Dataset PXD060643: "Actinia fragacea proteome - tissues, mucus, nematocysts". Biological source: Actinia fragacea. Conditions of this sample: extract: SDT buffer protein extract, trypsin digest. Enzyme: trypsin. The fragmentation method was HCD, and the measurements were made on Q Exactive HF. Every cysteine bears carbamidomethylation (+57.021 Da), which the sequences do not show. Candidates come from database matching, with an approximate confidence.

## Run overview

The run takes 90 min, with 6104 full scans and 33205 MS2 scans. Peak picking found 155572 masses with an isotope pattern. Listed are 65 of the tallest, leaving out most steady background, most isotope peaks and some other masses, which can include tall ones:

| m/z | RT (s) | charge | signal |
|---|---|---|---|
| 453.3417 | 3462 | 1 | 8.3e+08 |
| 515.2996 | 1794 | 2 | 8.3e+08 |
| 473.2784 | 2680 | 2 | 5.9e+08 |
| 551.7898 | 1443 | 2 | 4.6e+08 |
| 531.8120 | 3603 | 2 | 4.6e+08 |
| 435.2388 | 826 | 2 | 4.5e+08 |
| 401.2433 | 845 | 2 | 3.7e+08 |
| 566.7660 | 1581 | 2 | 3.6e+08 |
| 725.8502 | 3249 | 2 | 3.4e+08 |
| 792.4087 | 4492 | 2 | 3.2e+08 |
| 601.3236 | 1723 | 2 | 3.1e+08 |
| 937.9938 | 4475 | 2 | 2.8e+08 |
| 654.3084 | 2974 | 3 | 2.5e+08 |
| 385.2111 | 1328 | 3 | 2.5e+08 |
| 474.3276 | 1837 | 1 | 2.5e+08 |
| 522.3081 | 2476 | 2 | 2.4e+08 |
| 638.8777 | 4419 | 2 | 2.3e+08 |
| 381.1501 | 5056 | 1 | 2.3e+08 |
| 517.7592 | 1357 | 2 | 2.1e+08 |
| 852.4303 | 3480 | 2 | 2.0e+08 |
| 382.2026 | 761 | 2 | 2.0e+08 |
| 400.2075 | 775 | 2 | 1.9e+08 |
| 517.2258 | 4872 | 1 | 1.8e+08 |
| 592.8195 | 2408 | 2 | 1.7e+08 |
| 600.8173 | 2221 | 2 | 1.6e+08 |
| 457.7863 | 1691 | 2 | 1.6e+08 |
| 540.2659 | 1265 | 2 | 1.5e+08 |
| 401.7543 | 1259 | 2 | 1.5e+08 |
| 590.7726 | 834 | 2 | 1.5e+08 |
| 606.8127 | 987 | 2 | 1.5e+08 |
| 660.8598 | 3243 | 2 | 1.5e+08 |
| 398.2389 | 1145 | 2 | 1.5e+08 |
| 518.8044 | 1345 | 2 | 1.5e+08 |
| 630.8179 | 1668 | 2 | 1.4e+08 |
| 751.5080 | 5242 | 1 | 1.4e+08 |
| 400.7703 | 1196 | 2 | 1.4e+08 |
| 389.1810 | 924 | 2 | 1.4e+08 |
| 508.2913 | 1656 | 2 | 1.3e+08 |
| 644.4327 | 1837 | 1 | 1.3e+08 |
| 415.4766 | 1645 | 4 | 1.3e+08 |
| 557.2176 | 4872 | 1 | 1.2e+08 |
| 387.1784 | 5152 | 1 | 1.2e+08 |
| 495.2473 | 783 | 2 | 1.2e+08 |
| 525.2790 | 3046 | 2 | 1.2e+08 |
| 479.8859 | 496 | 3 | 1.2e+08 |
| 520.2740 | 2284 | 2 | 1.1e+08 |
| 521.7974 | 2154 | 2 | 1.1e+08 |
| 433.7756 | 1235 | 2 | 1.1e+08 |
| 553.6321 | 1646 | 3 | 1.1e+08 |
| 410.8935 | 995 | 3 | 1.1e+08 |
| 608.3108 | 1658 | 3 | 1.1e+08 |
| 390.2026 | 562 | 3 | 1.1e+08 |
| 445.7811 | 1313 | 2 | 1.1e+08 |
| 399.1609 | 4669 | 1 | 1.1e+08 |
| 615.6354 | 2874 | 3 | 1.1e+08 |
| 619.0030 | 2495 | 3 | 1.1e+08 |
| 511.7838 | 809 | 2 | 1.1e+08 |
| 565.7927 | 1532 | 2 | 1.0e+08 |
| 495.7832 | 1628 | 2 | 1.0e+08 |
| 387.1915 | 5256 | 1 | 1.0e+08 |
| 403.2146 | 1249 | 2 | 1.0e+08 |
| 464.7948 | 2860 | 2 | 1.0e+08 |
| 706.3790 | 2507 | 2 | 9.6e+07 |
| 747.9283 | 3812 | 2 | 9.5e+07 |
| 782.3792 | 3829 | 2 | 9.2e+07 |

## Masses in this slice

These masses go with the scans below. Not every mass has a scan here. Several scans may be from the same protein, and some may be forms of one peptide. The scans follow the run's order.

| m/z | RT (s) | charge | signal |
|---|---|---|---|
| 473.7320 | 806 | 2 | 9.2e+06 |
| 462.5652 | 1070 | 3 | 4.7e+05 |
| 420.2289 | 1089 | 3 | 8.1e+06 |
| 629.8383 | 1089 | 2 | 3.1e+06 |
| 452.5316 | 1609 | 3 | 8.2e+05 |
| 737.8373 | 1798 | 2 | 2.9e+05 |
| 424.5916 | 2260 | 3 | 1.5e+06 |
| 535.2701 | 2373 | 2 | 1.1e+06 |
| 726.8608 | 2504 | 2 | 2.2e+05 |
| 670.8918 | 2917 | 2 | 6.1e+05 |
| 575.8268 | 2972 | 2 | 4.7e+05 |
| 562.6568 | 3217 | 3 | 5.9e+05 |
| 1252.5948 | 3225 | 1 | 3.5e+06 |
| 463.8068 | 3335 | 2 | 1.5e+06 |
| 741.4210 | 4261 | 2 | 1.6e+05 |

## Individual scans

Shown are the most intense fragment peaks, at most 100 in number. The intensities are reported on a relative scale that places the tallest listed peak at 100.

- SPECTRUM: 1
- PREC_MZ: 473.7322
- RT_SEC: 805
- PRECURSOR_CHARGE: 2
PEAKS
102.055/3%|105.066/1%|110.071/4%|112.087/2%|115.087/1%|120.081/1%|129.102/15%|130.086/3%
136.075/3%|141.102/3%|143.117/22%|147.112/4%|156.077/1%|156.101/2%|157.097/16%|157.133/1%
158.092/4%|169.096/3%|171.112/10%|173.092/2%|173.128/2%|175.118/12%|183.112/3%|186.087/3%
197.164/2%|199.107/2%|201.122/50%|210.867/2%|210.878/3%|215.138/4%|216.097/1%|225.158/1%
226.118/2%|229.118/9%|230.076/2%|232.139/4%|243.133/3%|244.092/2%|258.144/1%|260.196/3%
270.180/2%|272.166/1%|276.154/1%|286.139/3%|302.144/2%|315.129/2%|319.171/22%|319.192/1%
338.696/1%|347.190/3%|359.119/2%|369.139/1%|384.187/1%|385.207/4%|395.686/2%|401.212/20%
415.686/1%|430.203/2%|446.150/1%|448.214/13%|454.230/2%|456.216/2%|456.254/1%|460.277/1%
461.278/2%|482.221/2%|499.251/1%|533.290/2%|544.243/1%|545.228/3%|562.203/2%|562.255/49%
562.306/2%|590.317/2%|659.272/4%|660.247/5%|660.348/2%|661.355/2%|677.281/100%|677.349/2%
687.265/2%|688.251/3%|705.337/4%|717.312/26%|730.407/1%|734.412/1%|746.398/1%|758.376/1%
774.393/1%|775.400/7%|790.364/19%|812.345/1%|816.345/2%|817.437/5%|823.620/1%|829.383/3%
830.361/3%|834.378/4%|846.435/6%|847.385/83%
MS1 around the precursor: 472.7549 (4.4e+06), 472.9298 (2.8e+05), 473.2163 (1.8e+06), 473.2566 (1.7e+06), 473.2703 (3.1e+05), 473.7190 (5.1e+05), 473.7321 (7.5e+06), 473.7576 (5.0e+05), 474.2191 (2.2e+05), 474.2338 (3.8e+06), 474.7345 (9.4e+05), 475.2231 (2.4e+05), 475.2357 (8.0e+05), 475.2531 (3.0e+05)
Best hit: VGIDNESGR
Posterior probability: 0.99
Source protein: DELTA-actitoxin-Afr1e (A0A515MEM9, Actinia fragacea)
Interpreted peaks:
  102.055 imm. E
  112.087 imm. R-NH3
  129.102 a2+
  143.117 GI-CO internal
  157.097 b2+
  158.092 y1-NH3+
  171.112 GI internal
  175.118 y1+
  201.122 ID-CO internal
  216.097 y4-NH3++
  229.118 ID internal
  230.076 DN internal
  232.139 y2+
  244.092 NE internal
  270.180 b3+
  286.139 GID internal
  302.144 y3-NH3+
  319.171 y3+
  359.119 DNE internal
  385.207 b4+
  395.686 y7++
  415.686 y8-NH3++
  430.203 y4-H2O+
  446.150 DNES internal
  448.214 y4+
  482.221 b5-NH3+
  499.251 b5+
  544.243 y5-H2O+
  545.228 y5-NH3+
  562.255 y5+
  659.272 y6-H2O+
  677.281 y6+
  790.364 y7+
  829.383 y8-H2O+
  830.361 y8-NH3+
  847.385 y8+

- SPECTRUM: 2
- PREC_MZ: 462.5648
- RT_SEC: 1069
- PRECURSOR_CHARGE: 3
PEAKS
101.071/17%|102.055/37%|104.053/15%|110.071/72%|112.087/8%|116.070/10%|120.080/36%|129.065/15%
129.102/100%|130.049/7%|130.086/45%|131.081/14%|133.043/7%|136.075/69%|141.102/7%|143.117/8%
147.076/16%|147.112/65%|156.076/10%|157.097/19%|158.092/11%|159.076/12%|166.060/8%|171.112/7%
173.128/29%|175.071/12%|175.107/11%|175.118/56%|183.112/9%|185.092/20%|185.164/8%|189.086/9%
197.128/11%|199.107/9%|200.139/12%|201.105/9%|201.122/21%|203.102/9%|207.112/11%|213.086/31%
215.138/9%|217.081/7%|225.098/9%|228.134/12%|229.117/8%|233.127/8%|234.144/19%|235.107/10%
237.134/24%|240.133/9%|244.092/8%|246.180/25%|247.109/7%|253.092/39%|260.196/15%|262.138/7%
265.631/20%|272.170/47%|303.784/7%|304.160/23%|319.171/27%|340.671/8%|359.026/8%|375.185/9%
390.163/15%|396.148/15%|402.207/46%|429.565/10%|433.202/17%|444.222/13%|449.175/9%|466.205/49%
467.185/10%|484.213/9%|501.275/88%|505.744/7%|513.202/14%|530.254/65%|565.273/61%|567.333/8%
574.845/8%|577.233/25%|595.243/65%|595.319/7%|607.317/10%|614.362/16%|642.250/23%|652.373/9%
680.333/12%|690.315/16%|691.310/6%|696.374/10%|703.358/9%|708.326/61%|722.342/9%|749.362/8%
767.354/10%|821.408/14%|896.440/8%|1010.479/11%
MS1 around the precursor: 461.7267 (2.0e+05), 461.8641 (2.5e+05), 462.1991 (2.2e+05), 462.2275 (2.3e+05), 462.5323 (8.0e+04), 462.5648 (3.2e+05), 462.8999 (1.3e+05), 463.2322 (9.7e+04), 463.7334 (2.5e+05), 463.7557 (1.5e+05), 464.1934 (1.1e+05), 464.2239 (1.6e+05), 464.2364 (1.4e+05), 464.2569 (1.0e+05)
Best hit: EEHAQIIVM(+15.99)GSR
Posterior probability: 0.99
Source protein: Uncharacterized protein LOC116306811 (LOC116306811, A0A6P8J433, Actinia tenebrosa)
Interpreted peaks:
  101.071 imm. Q
  102.055 a1+
  104.053 imm. M
  110.071 imm. H
  112.087 imm. R-NH3
  158.092 y1-NH3+
  175.118 y1+
  319.171 y3+
  396.148 b3+
  402.207 b7-H2O++
  449.175 b4-H2O+
  466.205 y4+
  467.185 b4+
  501.275 y5-CH4SO+
  565.273 y5+
  577.233 b5-H2O+
  595.243 b5+
  614.362 y6-CH4SO+
  680.333 a6+
  690.315 b6-H2O+
  708.326 b6+
  821.408 b7+

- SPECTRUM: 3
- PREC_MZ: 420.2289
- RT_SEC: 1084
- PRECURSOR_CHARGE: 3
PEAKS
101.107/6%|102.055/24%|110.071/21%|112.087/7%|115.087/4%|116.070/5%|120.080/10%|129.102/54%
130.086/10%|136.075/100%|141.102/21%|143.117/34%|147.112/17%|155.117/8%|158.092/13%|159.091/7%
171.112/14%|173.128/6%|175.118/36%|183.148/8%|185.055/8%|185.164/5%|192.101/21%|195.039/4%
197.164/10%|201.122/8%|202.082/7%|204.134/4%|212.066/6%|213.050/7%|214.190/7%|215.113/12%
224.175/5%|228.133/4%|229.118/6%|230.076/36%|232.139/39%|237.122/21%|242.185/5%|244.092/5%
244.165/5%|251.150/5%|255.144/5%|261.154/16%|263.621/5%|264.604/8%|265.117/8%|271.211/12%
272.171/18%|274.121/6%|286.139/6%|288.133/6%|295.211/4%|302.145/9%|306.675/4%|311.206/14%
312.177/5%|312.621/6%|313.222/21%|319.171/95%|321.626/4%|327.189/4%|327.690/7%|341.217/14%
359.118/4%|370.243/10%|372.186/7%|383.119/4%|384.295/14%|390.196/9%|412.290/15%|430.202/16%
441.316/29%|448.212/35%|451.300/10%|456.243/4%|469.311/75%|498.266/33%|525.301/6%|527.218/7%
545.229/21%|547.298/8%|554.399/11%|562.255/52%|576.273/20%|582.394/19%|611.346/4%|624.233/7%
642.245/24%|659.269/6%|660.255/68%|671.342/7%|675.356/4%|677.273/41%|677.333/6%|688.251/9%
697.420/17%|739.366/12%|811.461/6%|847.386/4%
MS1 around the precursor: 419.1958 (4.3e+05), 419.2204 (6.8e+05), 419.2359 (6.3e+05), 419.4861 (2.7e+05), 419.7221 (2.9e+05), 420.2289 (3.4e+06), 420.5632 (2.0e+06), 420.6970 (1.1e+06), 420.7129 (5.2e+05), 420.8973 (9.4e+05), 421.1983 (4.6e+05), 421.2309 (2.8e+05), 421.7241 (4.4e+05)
Relative to scan 1, this peptide measures about 312.22 Da heavier. The peaks in common include scan 1's y1+, y2+, y3+, y4+, y5+ and y8+. Moved by the same mass: that scan's b2+ to 469.311 (b5+ here), b3+ to 582.394 (b6+ here), b4+ to 697.420 (b7+ here), b5+ to 811.461 (b8+ here).
Best hit: KIAVGIDNESGR
Posterior probability: 0.99
Source protein: DELTA-actitoxin-Afr1e (A0A515MEM9, Actinia fragacea)
Interpreted peaks:
  101.107 a1+
  102.055 imm. E
  112.087 imm. R-NH3
  143.117 AV-CO internal
  158.092 y1-NH3+
  171.112 AV internal
  175.118 y1+
  201.122 ID-CO internal
  202.082 DN-CO internal
  214.190 a2+
  215.113 y2-NH3+
  224.175 b2-H2O+
  228.133 AVG internal
  229.118 ID internal
  230.076 DN internal
  232.139 y2+
  242.185 b2+
  244.092 NE internal
  286.139 GID internal
  295.211 b3-H2O+
  302.145 y3-NH3+
  313.222 b3+
  319.171 y3+
  341.217 IAVG internal
  359.118 DNE internal
  384.295 a4+
  412.290 b4+
  430.202 y4-H2O+
  441.316 a5+
  448.212 y4+
  451.300 b5-H2O+
  469.311 b5+
  545.229 y5-NH3+
  554.399 a6+
  562.255 y5+
  582.394 b6+
  659.269 y6-H2O+
  660.255 y6-NH3+
  697.420 b7+
  811.461 b8+
  847.386 y8+

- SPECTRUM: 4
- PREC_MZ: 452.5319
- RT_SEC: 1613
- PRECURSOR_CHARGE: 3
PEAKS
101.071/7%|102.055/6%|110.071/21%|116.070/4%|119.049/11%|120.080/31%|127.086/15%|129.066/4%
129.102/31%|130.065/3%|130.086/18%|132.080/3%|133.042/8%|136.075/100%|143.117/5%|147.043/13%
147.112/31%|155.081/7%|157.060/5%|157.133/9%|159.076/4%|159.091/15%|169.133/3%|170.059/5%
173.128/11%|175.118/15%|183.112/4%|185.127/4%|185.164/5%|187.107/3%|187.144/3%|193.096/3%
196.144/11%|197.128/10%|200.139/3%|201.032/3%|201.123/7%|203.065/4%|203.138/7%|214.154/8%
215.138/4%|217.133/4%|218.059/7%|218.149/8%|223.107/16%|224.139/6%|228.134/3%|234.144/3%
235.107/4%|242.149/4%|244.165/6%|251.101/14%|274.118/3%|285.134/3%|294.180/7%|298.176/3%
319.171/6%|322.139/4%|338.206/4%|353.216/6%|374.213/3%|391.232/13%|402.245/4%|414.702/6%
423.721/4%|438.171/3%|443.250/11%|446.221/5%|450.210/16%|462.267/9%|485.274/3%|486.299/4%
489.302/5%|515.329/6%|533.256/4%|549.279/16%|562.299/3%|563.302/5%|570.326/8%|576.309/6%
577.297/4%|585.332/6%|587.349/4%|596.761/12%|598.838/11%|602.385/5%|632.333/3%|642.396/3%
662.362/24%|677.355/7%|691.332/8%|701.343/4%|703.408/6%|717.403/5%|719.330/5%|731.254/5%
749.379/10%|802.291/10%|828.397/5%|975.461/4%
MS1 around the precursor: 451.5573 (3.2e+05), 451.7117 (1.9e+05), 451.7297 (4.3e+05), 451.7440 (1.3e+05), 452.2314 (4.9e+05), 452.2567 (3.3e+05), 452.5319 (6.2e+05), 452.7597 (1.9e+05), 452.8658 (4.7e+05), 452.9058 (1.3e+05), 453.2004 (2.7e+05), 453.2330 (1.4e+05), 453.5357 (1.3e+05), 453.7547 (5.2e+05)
Best hit: YGCFHNDAPFK
Posterior probability: 0.99
Source protein: Pancreatic lipase-related protein 2-like isoform X1 (LOC116291758, A0A6P8HG68, Actinia tenebrosa)
Interpreted peaks:
  110.071 imm. H
  120.080 imm. F
  129.102 y1-H2O+
  130.086 y1-NH3+
  133.042 imm. C(cam)
  136.075 imm. Y
  147.112 y1+
  193.096 a2+
  294.180 y2+
  391.232 y3+
  414.702 y7++
  438.171 HNDA internal
  462.267 y4+
  577.297 y5+
  596.761 y10++
  691.332 y6+
  828.397 y7+
  975.461 y8+

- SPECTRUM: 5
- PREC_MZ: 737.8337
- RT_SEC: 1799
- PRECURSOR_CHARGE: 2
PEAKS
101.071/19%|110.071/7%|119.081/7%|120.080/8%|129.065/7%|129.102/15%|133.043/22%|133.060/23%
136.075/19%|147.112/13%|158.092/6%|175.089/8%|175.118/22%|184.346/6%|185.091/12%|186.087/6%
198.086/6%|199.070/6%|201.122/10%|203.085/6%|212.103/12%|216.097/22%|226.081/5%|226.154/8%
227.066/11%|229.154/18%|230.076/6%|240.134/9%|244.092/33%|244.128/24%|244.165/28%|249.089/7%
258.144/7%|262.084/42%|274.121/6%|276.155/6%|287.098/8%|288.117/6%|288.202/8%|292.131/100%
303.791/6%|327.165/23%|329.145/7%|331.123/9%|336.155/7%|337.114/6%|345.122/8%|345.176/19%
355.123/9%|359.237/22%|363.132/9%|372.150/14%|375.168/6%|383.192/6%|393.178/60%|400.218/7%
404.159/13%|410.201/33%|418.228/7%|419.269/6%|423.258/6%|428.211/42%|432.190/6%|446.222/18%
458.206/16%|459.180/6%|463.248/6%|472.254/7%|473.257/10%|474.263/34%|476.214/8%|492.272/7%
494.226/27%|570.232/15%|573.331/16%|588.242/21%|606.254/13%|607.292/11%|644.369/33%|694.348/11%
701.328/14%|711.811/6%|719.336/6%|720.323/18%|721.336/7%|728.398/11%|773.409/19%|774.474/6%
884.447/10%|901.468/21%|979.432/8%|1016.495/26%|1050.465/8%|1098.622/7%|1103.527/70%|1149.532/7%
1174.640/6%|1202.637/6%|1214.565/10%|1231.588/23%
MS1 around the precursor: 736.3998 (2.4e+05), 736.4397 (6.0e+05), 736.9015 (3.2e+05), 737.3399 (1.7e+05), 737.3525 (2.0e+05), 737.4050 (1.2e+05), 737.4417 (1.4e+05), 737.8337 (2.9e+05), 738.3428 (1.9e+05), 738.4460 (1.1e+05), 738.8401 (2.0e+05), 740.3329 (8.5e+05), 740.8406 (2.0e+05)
Best hit: DQQSDQEAVDAIR
Posterior probability: 0.90
Source protein: Structural maintenance of chromosomes protein (LOC116286877, A0A6P8H0W8, Actinia tenebrosa)
Interpreted peaks:
  101.071 imm. Q
  158.092 y1-NH3+
  175.118 y1+
  216.097 a2+
  226.081 b2-H2O+
  227.066 b2-NH3+
  244.092 b2+
  288.202 y2+
  329.145 QEA internal
  331.123 QSD internal
  355.123 b3-NH3+
  359.237 y3+
  372.150 b3+
  428.211 QEAV internal
  459.180 b4+
  474.263 y4+
  573.331 y5+
  607.292 y11-H2O++
  644.369 y6+
  773.409 y7+
  884.447 y8-NH3+
  901.468 y8+
  1016.495 y9+
  1103.527 y10+
  1214.565 y11-NH3+
  1231.588 y11+

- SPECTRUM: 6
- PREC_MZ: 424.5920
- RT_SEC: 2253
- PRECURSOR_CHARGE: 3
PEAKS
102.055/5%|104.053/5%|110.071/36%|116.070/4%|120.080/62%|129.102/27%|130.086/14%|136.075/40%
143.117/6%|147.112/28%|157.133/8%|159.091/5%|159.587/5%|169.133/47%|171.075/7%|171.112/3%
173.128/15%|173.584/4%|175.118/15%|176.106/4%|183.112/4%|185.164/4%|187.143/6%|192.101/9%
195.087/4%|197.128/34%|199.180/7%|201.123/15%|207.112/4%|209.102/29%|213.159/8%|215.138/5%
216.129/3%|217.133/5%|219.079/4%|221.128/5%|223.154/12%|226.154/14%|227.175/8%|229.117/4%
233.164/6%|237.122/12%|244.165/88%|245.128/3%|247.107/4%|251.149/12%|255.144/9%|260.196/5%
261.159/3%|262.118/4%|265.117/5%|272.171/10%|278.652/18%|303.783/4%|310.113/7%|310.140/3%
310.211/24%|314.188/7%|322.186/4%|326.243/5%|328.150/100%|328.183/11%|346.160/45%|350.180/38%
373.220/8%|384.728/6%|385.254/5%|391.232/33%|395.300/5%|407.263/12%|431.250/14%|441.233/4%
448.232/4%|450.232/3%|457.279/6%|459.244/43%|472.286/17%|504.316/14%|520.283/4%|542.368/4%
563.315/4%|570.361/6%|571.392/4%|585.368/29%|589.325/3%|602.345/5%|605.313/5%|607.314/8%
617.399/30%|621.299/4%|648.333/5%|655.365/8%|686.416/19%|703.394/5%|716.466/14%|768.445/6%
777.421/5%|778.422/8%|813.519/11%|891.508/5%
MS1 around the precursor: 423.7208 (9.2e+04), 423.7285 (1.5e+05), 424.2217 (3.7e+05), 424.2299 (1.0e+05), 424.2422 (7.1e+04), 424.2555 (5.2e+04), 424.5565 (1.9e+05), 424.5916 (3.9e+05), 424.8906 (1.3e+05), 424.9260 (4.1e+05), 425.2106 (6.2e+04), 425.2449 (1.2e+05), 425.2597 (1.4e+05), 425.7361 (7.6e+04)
Best hit: HAHIPVIIFPK
Posterior probability: 0.99
Source protein: Uncharacterized protein LOC116306811 (LOC116306811, A0A6P8J433, Actinia tenebrosa)
Interpreted peaks:
  110.071 imm. H
  120.080 imm. F
  129.102 y1-H2O+
  130.086 y1-NH3+
  147.112 y1+
  169.133 PV-CO internal
  173.584 b3++
  185.164 VI-CO internal
  197.128 PV internal
  199.180 II-CO internal
  209.102 b2+
  213.159 VI internal
  217.133 FP-CO internal
  223.154 HI-CO internal
  226.154 y2-H2O+
  227.175 II internal
  233.164 IF-CO internal
  244.165 y2+
  245.128 FP internal
  251.149 HI internal
  261.159 IF internal
  278.652 b5++
  310.211 IPV internal
  322.186 AHI internal
  326.243 VII internal
  328.150 b3-H2O+
  328.183 b6++
  346.160 b3+
  373.220 y3-H2O+
  384.728 b7++
  391.232 y3+
  407.263 y7++
  431.250 a4+
  441.233 b4-H2O+
  459.244 b4+
  504.316 y4+
  570.361 PVIIF internal
  617.399 y5+
  655.365 b6+
  716.466 y6+
  768.445 b7+
  813.519 y7+

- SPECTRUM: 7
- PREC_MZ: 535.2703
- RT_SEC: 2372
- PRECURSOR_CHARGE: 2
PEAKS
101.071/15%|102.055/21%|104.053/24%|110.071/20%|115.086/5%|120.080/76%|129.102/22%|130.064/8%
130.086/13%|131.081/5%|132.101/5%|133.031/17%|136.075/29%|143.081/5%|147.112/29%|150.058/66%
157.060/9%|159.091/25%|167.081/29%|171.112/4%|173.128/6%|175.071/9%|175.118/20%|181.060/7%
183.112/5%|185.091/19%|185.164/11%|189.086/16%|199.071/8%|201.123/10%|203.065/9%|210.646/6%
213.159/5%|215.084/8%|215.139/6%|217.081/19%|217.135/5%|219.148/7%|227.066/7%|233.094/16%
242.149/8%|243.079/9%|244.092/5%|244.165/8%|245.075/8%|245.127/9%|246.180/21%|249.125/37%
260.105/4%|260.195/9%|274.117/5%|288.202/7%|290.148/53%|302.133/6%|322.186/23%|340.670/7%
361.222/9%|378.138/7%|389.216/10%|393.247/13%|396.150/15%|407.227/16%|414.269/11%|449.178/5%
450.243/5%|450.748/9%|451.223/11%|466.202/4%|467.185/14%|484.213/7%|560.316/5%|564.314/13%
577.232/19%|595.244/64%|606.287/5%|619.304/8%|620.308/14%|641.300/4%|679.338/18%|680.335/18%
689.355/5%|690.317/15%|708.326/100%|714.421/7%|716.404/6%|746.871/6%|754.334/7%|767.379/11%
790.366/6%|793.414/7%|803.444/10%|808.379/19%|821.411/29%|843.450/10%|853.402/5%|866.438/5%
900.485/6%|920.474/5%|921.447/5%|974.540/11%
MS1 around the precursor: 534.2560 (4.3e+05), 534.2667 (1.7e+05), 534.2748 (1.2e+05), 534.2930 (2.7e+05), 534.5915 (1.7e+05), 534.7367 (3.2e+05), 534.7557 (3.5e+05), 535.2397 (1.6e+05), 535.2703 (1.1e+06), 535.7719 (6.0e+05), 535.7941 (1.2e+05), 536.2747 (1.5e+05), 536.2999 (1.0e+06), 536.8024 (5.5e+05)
Compared with scan 2, the neutral mass is about 316.15 Da lighter. Shared peaks include that scan's b3+, b4+, b5+, b6+ and b7+. Moved by the same mass: that scan's y4+ to 150.058 (y1+ here), y5+ to 249.125 (y2+ here).
Best hit: EEHAQIIVM
Posterior probability: 0.99
Source protein: Uncharacterized protein LOC116306811 (LOC116306811, A0A6P8J433, Actinia tenebrosa)
Interpreted peaks:
  101.071 imm. Q
  102.055 a1+
  104.053 imm. M
  110.071 imm. H
  150.058 y1+
  249.125 y2+
  378.138 b3-H2O+
  396.150 b3+
  449.178 b4-H2O+
  450.243 HAQI internal
  466.202 EHAQ internal
  467.185 b4+
  577.232 b5-H2O+
  595.244 b5+
  680.335 a6+
  690.317 b6-H2O+
  708.326 b6+
  793.414 a7+
  821.411 b7+
  920.474 b8+

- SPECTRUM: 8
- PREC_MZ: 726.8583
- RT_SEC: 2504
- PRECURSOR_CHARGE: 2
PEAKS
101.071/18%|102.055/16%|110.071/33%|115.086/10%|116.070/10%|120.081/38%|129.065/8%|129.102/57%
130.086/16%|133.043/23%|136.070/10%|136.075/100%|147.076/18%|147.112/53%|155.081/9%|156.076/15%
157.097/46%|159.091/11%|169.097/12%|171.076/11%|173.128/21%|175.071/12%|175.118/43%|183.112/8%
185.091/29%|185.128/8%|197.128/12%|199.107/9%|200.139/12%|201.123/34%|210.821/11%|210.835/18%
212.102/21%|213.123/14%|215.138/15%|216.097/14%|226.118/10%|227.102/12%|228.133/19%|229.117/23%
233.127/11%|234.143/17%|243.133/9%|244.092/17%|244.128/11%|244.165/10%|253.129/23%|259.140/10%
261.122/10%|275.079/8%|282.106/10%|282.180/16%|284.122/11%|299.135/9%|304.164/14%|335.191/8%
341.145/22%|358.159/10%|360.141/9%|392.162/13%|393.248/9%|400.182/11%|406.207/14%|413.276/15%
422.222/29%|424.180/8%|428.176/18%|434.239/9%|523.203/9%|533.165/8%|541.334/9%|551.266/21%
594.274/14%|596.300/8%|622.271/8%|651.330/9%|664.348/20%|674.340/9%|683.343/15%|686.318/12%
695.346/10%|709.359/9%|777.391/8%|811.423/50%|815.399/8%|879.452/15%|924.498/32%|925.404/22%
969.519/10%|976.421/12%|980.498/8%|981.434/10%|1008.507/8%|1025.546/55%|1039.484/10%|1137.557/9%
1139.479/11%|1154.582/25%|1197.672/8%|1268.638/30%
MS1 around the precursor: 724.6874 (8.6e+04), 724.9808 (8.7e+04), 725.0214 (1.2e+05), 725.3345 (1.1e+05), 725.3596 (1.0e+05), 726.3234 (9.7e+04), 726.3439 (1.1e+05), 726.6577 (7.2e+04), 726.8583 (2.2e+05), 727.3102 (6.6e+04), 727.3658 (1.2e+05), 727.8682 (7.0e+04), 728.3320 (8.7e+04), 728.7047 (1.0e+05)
Best hit: SPNETLFLESTSK
Posterior probability: 0.90
Source protein: Ras-related GTP-binding protein C-like (LOC116300816, A0A6P8IFX9, Actinia tenebrosa)
Interpreted peaks:
  102.055 imm. E
  120.081 imm. F
  129.102 y1-H2O+
  130.086 y1-NH3+
  147.112 y1+
  157.097 a2+
  185.091 b2+
  234.143 y2+
  282.106 b3-NH3+
  299.135 b3+
  335.191 y3+
  341.145 PNE internal
  400.182 a4+
  406.207 y7++
  422.222 y4+
  428.176 b4+
  551.266 y5+
  664.348 y6+
  674.340 y12-H2O++
  683.343 y12++
  811.423 y7+
  924.498 y8+
  1025.546 y9+
  1137.557 y10-NH3+
  1154.582 y10+
  1268.638 y11+

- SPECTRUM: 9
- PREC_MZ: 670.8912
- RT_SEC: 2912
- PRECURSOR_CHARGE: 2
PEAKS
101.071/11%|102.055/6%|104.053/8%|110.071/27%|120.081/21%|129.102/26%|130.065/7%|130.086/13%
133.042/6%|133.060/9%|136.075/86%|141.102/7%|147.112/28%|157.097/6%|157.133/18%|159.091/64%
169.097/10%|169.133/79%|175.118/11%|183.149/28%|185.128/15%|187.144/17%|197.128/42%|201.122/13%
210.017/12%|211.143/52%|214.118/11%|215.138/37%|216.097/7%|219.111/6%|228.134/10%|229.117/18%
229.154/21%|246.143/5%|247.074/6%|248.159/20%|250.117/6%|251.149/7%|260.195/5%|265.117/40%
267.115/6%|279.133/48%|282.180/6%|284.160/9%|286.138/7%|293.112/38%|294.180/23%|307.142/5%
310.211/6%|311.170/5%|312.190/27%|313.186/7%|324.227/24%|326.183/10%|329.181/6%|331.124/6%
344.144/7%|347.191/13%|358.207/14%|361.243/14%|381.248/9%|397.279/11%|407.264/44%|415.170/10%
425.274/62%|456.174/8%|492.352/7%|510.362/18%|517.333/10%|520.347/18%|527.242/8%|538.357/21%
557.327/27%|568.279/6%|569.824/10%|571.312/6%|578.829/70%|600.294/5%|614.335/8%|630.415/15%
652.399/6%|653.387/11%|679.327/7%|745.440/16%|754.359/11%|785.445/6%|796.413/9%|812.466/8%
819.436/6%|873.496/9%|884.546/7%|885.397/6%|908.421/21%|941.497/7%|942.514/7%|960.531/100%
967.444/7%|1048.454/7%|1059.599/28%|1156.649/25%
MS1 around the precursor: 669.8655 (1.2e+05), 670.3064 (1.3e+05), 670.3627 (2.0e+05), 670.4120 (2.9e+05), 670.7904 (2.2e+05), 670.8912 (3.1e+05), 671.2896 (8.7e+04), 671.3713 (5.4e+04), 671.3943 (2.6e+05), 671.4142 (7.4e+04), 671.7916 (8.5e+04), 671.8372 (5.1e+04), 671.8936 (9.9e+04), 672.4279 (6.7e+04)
Best hit: IAPVSQDLGVLTK
Posterior probability: 0.99
Source protein: Pancreatic lipase-related protein 2-like isoform X1 (LOC116291758, A0A6P8HG68, Actinia tenebrosa)
Interpreted peaks:
  101.071 imm. Q
  129.102 y1-H2O+
  130.086 y1-NH3+
  147.112 y1+
  157.133 a2+
  185.128 b2+
  248.159 y2+
  282.180 b3+
  284.160 PVS internal
  286.138 DLG internal
  331.124 SQD internal
  361.243 y3+
  381.248 b4+
  517.333 y5+
  527.242 PVSQD internal
  569.824 y11-H2O++
  578.829 y11++
  630.415 y6+
  745.440 y7+
  873.496 y8+
  942.514 y9-H2O+
  960.531 y9+
  1059.599 y10+
  1156.649 y11+

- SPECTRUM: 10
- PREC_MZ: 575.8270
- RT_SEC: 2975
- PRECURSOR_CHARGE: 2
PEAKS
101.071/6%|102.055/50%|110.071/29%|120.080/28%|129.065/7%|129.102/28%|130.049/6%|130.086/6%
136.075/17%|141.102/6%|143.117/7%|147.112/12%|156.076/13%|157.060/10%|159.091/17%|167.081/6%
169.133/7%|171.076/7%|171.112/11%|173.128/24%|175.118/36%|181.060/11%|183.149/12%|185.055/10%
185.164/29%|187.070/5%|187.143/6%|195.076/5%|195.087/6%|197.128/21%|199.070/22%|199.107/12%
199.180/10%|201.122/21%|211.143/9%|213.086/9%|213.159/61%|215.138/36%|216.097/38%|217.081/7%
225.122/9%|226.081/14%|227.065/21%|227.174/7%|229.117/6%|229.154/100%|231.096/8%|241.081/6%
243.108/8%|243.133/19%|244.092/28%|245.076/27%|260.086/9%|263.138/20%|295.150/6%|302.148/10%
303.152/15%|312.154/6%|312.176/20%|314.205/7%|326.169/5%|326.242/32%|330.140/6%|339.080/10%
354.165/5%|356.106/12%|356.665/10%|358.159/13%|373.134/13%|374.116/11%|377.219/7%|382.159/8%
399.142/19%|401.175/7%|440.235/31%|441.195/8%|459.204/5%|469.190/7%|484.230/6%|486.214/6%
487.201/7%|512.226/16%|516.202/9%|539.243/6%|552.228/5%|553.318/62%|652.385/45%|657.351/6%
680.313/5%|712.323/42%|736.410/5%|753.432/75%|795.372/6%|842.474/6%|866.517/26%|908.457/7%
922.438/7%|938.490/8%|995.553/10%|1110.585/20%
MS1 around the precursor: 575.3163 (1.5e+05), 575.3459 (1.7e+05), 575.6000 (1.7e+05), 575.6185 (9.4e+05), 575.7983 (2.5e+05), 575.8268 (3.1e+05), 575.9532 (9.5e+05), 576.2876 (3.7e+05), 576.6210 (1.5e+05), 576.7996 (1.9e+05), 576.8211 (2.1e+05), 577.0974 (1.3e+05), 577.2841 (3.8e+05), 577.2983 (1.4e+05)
Best hit: VILIPVDASSH
Posterior probability: 0.99
Source protein: Uncharacterized protein LOC116306811 (LOC116306811, A0A6P8J433, Actinia tenebrosa)
Interpreted peaks:
  110.071 imm. H
  156.076 y1+
  185.164 a2+
  213.159 b2+
  243.108 y2+
  326.242 b3+
  330.140 y3+
  356.665 y7++
  401.175 y4+
  516.202 y5+
  712.323 y7+
  938.490 y9+

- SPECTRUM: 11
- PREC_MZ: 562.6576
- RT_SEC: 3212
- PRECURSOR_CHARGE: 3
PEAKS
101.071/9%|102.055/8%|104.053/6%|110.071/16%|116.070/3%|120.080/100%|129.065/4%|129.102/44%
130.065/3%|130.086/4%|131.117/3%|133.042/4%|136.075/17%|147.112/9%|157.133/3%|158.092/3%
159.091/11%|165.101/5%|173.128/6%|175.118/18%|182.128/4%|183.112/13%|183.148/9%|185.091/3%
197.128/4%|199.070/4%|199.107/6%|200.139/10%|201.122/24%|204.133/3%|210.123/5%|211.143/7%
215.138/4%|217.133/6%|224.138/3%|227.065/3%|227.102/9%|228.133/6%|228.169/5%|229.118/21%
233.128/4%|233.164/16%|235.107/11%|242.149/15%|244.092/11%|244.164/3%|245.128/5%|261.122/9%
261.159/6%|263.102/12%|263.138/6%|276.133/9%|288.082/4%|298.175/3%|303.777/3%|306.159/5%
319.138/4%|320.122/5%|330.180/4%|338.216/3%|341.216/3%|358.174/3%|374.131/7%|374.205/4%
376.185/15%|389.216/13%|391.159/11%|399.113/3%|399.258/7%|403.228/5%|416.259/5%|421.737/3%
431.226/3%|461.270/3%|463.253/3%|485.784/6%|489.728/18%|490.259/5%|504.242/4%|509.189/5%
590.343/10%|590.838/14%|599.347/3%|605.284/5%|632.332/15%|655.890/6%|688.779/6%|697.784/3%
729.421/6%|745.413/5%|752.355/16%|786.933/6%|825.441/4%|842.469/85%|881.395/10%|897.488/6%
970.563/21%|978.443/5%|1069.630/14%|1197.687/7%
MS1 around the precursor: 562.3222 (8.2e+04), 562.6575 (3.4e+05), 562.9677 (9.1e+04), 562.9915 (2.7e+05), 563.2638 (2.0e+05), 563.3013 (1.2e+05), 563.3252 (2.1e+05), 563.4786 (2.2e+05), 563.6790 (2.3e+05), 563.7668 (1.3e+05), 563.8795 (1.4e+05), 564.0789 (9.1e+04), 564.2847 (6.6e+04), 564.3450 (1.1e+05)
Best hit: LDFIQVKPISEQLR
Posterior probability: 0.99
Source protein: Structural maintenance of chromosomes protein (LOC116286877, A0A6P8H0W8, Actinia tenebrosa)
Interpreted peaks:
  101.071 imm. Q
  102.055 imm. E
  120.080 imm. F
  158.092 y1-NH3+
  175.118 y1+
  183.148 PI-CO internal
  200.139 QV-CO internal
  201.122 a2+
  211.143 PI internal
  228.133 QV internal
  228.169 VK internal
  229.118 b2+
  233.164 FI-CO internal
  235.107 DF-CO internal
  242.149 IQ internal
  261.159 FI internal
  263.102 DF internal
  298.175 PIS internal
  341.216 IQV internal
  358.174 b3-H2O+
  376.185 b3+
  389.216 FIQ internal
  416.259 y3+
  421.737 y7++
  485.784 y8++
  504.242 DFIQ internal
  590.343 y10-H2O++
  590.838 y10-NH3++
  599.347 y10++
  632.332 y5+
  655.890 y11++
  729.421 y12++
  745.413 y6+
  786.933 y13++
  825.441 y7-NH3+
  842.469 y7+
  970.563 y8+
  1069.630 y9+
  1197.687 y10+

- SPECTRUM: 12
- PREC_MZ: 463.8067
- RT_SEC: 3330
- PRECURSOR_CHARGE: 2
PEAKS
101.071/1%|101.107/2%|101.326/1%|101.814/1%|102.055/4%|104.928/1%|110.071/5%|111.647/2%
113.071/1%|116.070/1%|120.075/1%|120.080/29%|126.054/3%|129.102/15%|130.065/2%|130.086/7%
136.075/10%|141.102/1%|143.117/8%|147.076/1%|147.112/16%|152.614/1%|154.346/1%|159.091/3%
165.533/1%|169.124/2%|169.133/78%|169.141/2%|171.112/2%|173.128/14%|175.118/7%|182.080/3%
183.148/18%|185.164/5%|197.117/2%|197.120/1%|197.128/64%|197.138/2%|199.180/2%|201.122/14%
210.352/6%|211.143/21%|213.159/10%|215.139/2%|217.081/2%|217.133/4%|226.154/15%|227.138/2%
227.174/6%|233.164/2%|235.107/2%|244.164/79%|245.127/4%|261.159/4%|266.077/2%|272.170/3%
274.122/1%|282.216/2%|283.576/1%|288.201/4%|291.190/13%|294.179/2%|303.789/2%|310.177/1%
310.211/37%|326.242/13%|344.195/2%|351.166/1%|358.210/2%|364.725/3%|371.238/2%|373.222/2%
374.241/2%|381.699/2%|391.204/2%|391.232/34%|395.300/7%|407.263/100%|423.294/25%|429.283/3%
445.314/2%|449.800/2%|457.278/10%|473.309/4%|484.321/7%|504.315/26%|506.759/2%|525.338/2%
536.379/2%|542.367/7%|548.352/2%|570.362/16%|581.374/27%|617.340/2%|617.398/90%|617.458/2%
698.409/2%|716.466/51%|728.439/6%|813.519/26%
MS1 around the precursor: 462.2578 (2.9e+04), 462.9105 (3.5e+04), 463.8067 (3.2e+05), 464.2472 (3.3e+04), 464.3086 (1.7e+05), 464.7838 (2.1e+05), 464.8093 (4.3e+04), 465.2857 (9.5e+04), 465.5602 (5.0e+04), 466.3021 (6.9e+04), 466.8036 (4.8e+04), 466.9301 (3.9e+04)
Relative to scan 6, this peptide measures about 345.16 Da lighter. The peaks in common include that scan's y1+, y2+, y3+, y4+, y5+, y6+, y7+ and y7++. Shifted by that mass: scan 6's b6+ to 310.211 (b3+ here), b7+ to 423.294 (b4+ here).
Best hit: IPVIIFPK
Posterior probability: 0.99
Source protein: Uncharacterized protein LOC116306811 (LOC116306811, A0A6P8J433, Actinia tenebrosa)
Interpreted peaks:
  101.107 imm. K
  120.080 imm. F
  129.102 y1-H2O+
  130.086 y1-NH3+
  147.112 y1+
  169.133 PV-CO internal
  183.148 a2+
  185.164 VI-CO internal
  197.128 PV internal
  199.180 II-CO internal
  211.143 b2+
  213.159 VI internal
  217.133 FP-CO internal
  226.154 y2-H2O+
  227.138 y2-NH3+
  227.174 II internal
  233.164 IF-CO internal
  244.164 y2+
  245.127 FP internal
  261.159 IF internal
  282.216 a3+
  310.211 b3+
  326.242 VII internal
  358.210 IFP internal
  373.222 y3-H2O+
  374.241 IIF internal
  391.232 y3+
  395.300 a4+
  407.263 y7++
  423.294 b4+
  473.309 VIIF internal
  504.315 y4+
  536.379 b5+
  570.362 PVIIF internal
  617.398 y5+
  716.466 y6+
  813.519 y7+

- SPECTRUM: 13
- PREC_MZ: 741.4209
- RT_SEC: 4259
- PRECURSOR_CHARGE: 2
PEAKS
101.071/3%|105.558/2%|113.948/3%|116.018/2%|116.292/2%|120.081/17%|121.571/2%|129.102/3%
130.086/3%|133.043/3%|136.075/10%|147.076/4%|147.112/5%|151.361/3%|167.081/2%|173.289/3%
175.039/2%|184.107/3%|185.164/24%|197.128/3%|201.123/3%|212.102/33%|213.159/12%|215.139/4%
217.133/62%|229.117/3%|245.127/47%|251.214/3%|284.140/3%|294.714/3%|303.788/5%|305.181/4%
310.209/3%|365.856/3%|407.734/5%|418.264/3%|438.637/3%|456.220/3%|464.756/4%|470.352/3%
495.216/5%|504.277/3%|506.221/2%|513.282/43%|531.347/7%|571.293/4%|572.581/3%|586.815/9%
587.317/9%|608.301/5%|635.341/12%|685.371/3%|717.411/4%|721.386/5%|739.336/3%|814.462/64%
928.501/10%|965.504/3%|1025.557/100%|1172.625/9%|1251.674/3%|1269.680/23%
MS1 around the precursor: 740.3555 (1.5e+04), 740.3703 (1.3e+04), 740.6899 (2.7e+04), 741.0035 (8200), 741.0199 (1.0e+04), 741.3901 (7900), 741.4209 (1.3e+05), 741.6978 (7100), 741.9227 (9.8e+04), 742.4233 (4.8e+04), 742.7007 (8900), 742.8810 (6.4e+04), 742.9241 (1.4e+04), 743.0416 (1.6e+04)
Best hit: LVPFPNPADLIGTK
Posterior probability: 0.99
Source protein: Pancreatic lipase-related protein 2-like isoform X1 (LOC116291758, A0A6P8HG68, Actinia tenebrosa)
Interpreted peaks:
  120.081 imm. F
  129.102 y1-H2O+
  130.086 y1-NH3+
  147.112 y1+
  184.107 PN-CO internal
  185.164 a2+
  197.128 VP internal
  201.123 DL-CO internal
  212.102 PN internal
  213.159 b2+
  217.133 PF-CO internal
  229.117 DL internal
  245.127 PF internal
  305.181 y3+
  310.209 b3+
  407.734 y8++
  418.264 y4+
  456.220 PFPN internal
  464.756 y9++
  495.216 PNPAD internal
  504.277 y10-H2O++
  513.282 y10++
  531.347 y5+
  586.815 y11++
  587.317 y11++ iso1
  608.301 PNPADL internal
  635.341 y12++
  717.411 y7+
  814.462 y8+
  928.501 y9+
  1025.557 y10+
  1172.625 y11+
  1251.674 y12-H2O+
  1269.680 y12+

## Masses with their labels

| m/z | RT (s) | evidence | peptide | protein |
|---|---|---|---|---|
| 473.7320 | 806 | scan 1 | VGIDNESGR | DELTA-actitoxin-Afr1e (A0A515MEM9) |
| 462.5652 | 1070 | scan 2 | EEHAQIIVM(+15.99)GSR | Uncharacterized protein LOC116306811 (A0A6P8J433) |
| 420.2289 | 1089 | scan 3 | KIAVGIDNESGR | DELTA-actitoxin-Afr1e (A0A515MEM9) |
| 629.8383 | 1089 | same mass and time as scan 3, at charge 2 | KIAVGIDNESGR | DELTA-actitoxin-Afr1e (A0A515MEM9) |
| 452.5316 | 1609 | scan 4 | YGCFHNDAPFK | Pancreatic lipase-related protein 2-like isoform X1 (A0A6P8HG68) |
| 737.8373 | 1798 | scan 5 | DQQSDQEAVDAIR | Structural maintenance of chromosomes protein (A0A6P8H0W8) |
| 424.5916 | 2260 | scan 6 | HAHIPVIIFPK | Uncharacterized protein LOC116306811 (A0A6P8J433) |
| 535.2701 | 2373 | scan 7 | EEHAQIIVM | Uncharacterized protein LOC116306811 (A0A6P8J433) |
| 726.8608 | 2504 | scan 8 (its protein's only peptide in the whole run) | SPNETLFLESTSK | Ras-related GTP-binding protein C-like (A0A6P8IFX9) (rests on one peptide) |
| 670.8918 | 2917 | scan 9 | IAPVSQDLGVLTK | Pancreatic lipase-related protein 2-like isoform X1 (A0A6P8HG68) |
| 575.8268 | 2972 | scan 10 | VILIPVDASSH | Uncharacterized protein LOC116306811 (A0A6P8J433) |
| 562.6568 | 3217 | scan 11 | LDFIQVKPISEQLR | Structural maintenance of chromosomes protein (A0A6P8H0W8) |
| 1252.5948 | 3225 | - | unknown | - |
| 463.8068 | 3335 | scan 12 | IPVIIFPK | Uncharacterized protein LOC116306811 (A0A6P8J433) |
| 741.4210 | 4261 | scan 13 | LVPFPNPADLIGTK | Pancreatic lipase-related protein 2-like isoform X1 (A0A6P8HG68) |

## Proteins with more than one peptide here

- Scans 1 and 3: 2 peptides of DELTA-actitoxin-Afr1e (A0A515MEM9, Actinia fragacea). These scans cover residues 32-43 of its 179 residues.
- Scans 2, 6, 7, 10 and 12: 5 peptides of Uncharacterized protein LOC116306811 (LOC116306811, A0A6P8J433, Actinia tenebrosa). These scans cover residues 13-23, 112-123 and 143-153 of its 154 residues.
- Scans 4, 9 and 13: 3 peptides of Pancreatic lipase-related protein 2-like isoform X1 (LOC116291758, A0A6P8HG68, Actinia tenebrosa). These scans cover residues 40-50, 53-66 and 406-418 of its 472 residues.
- Scans 5 and 11: 2 peptides of Structural maintenance of chromosomes protein (LOC116286877, A0A6P8H0W8, Actinia tenebrosa). These scans cover residues 397-409 and 570-583 of its 1231 residues.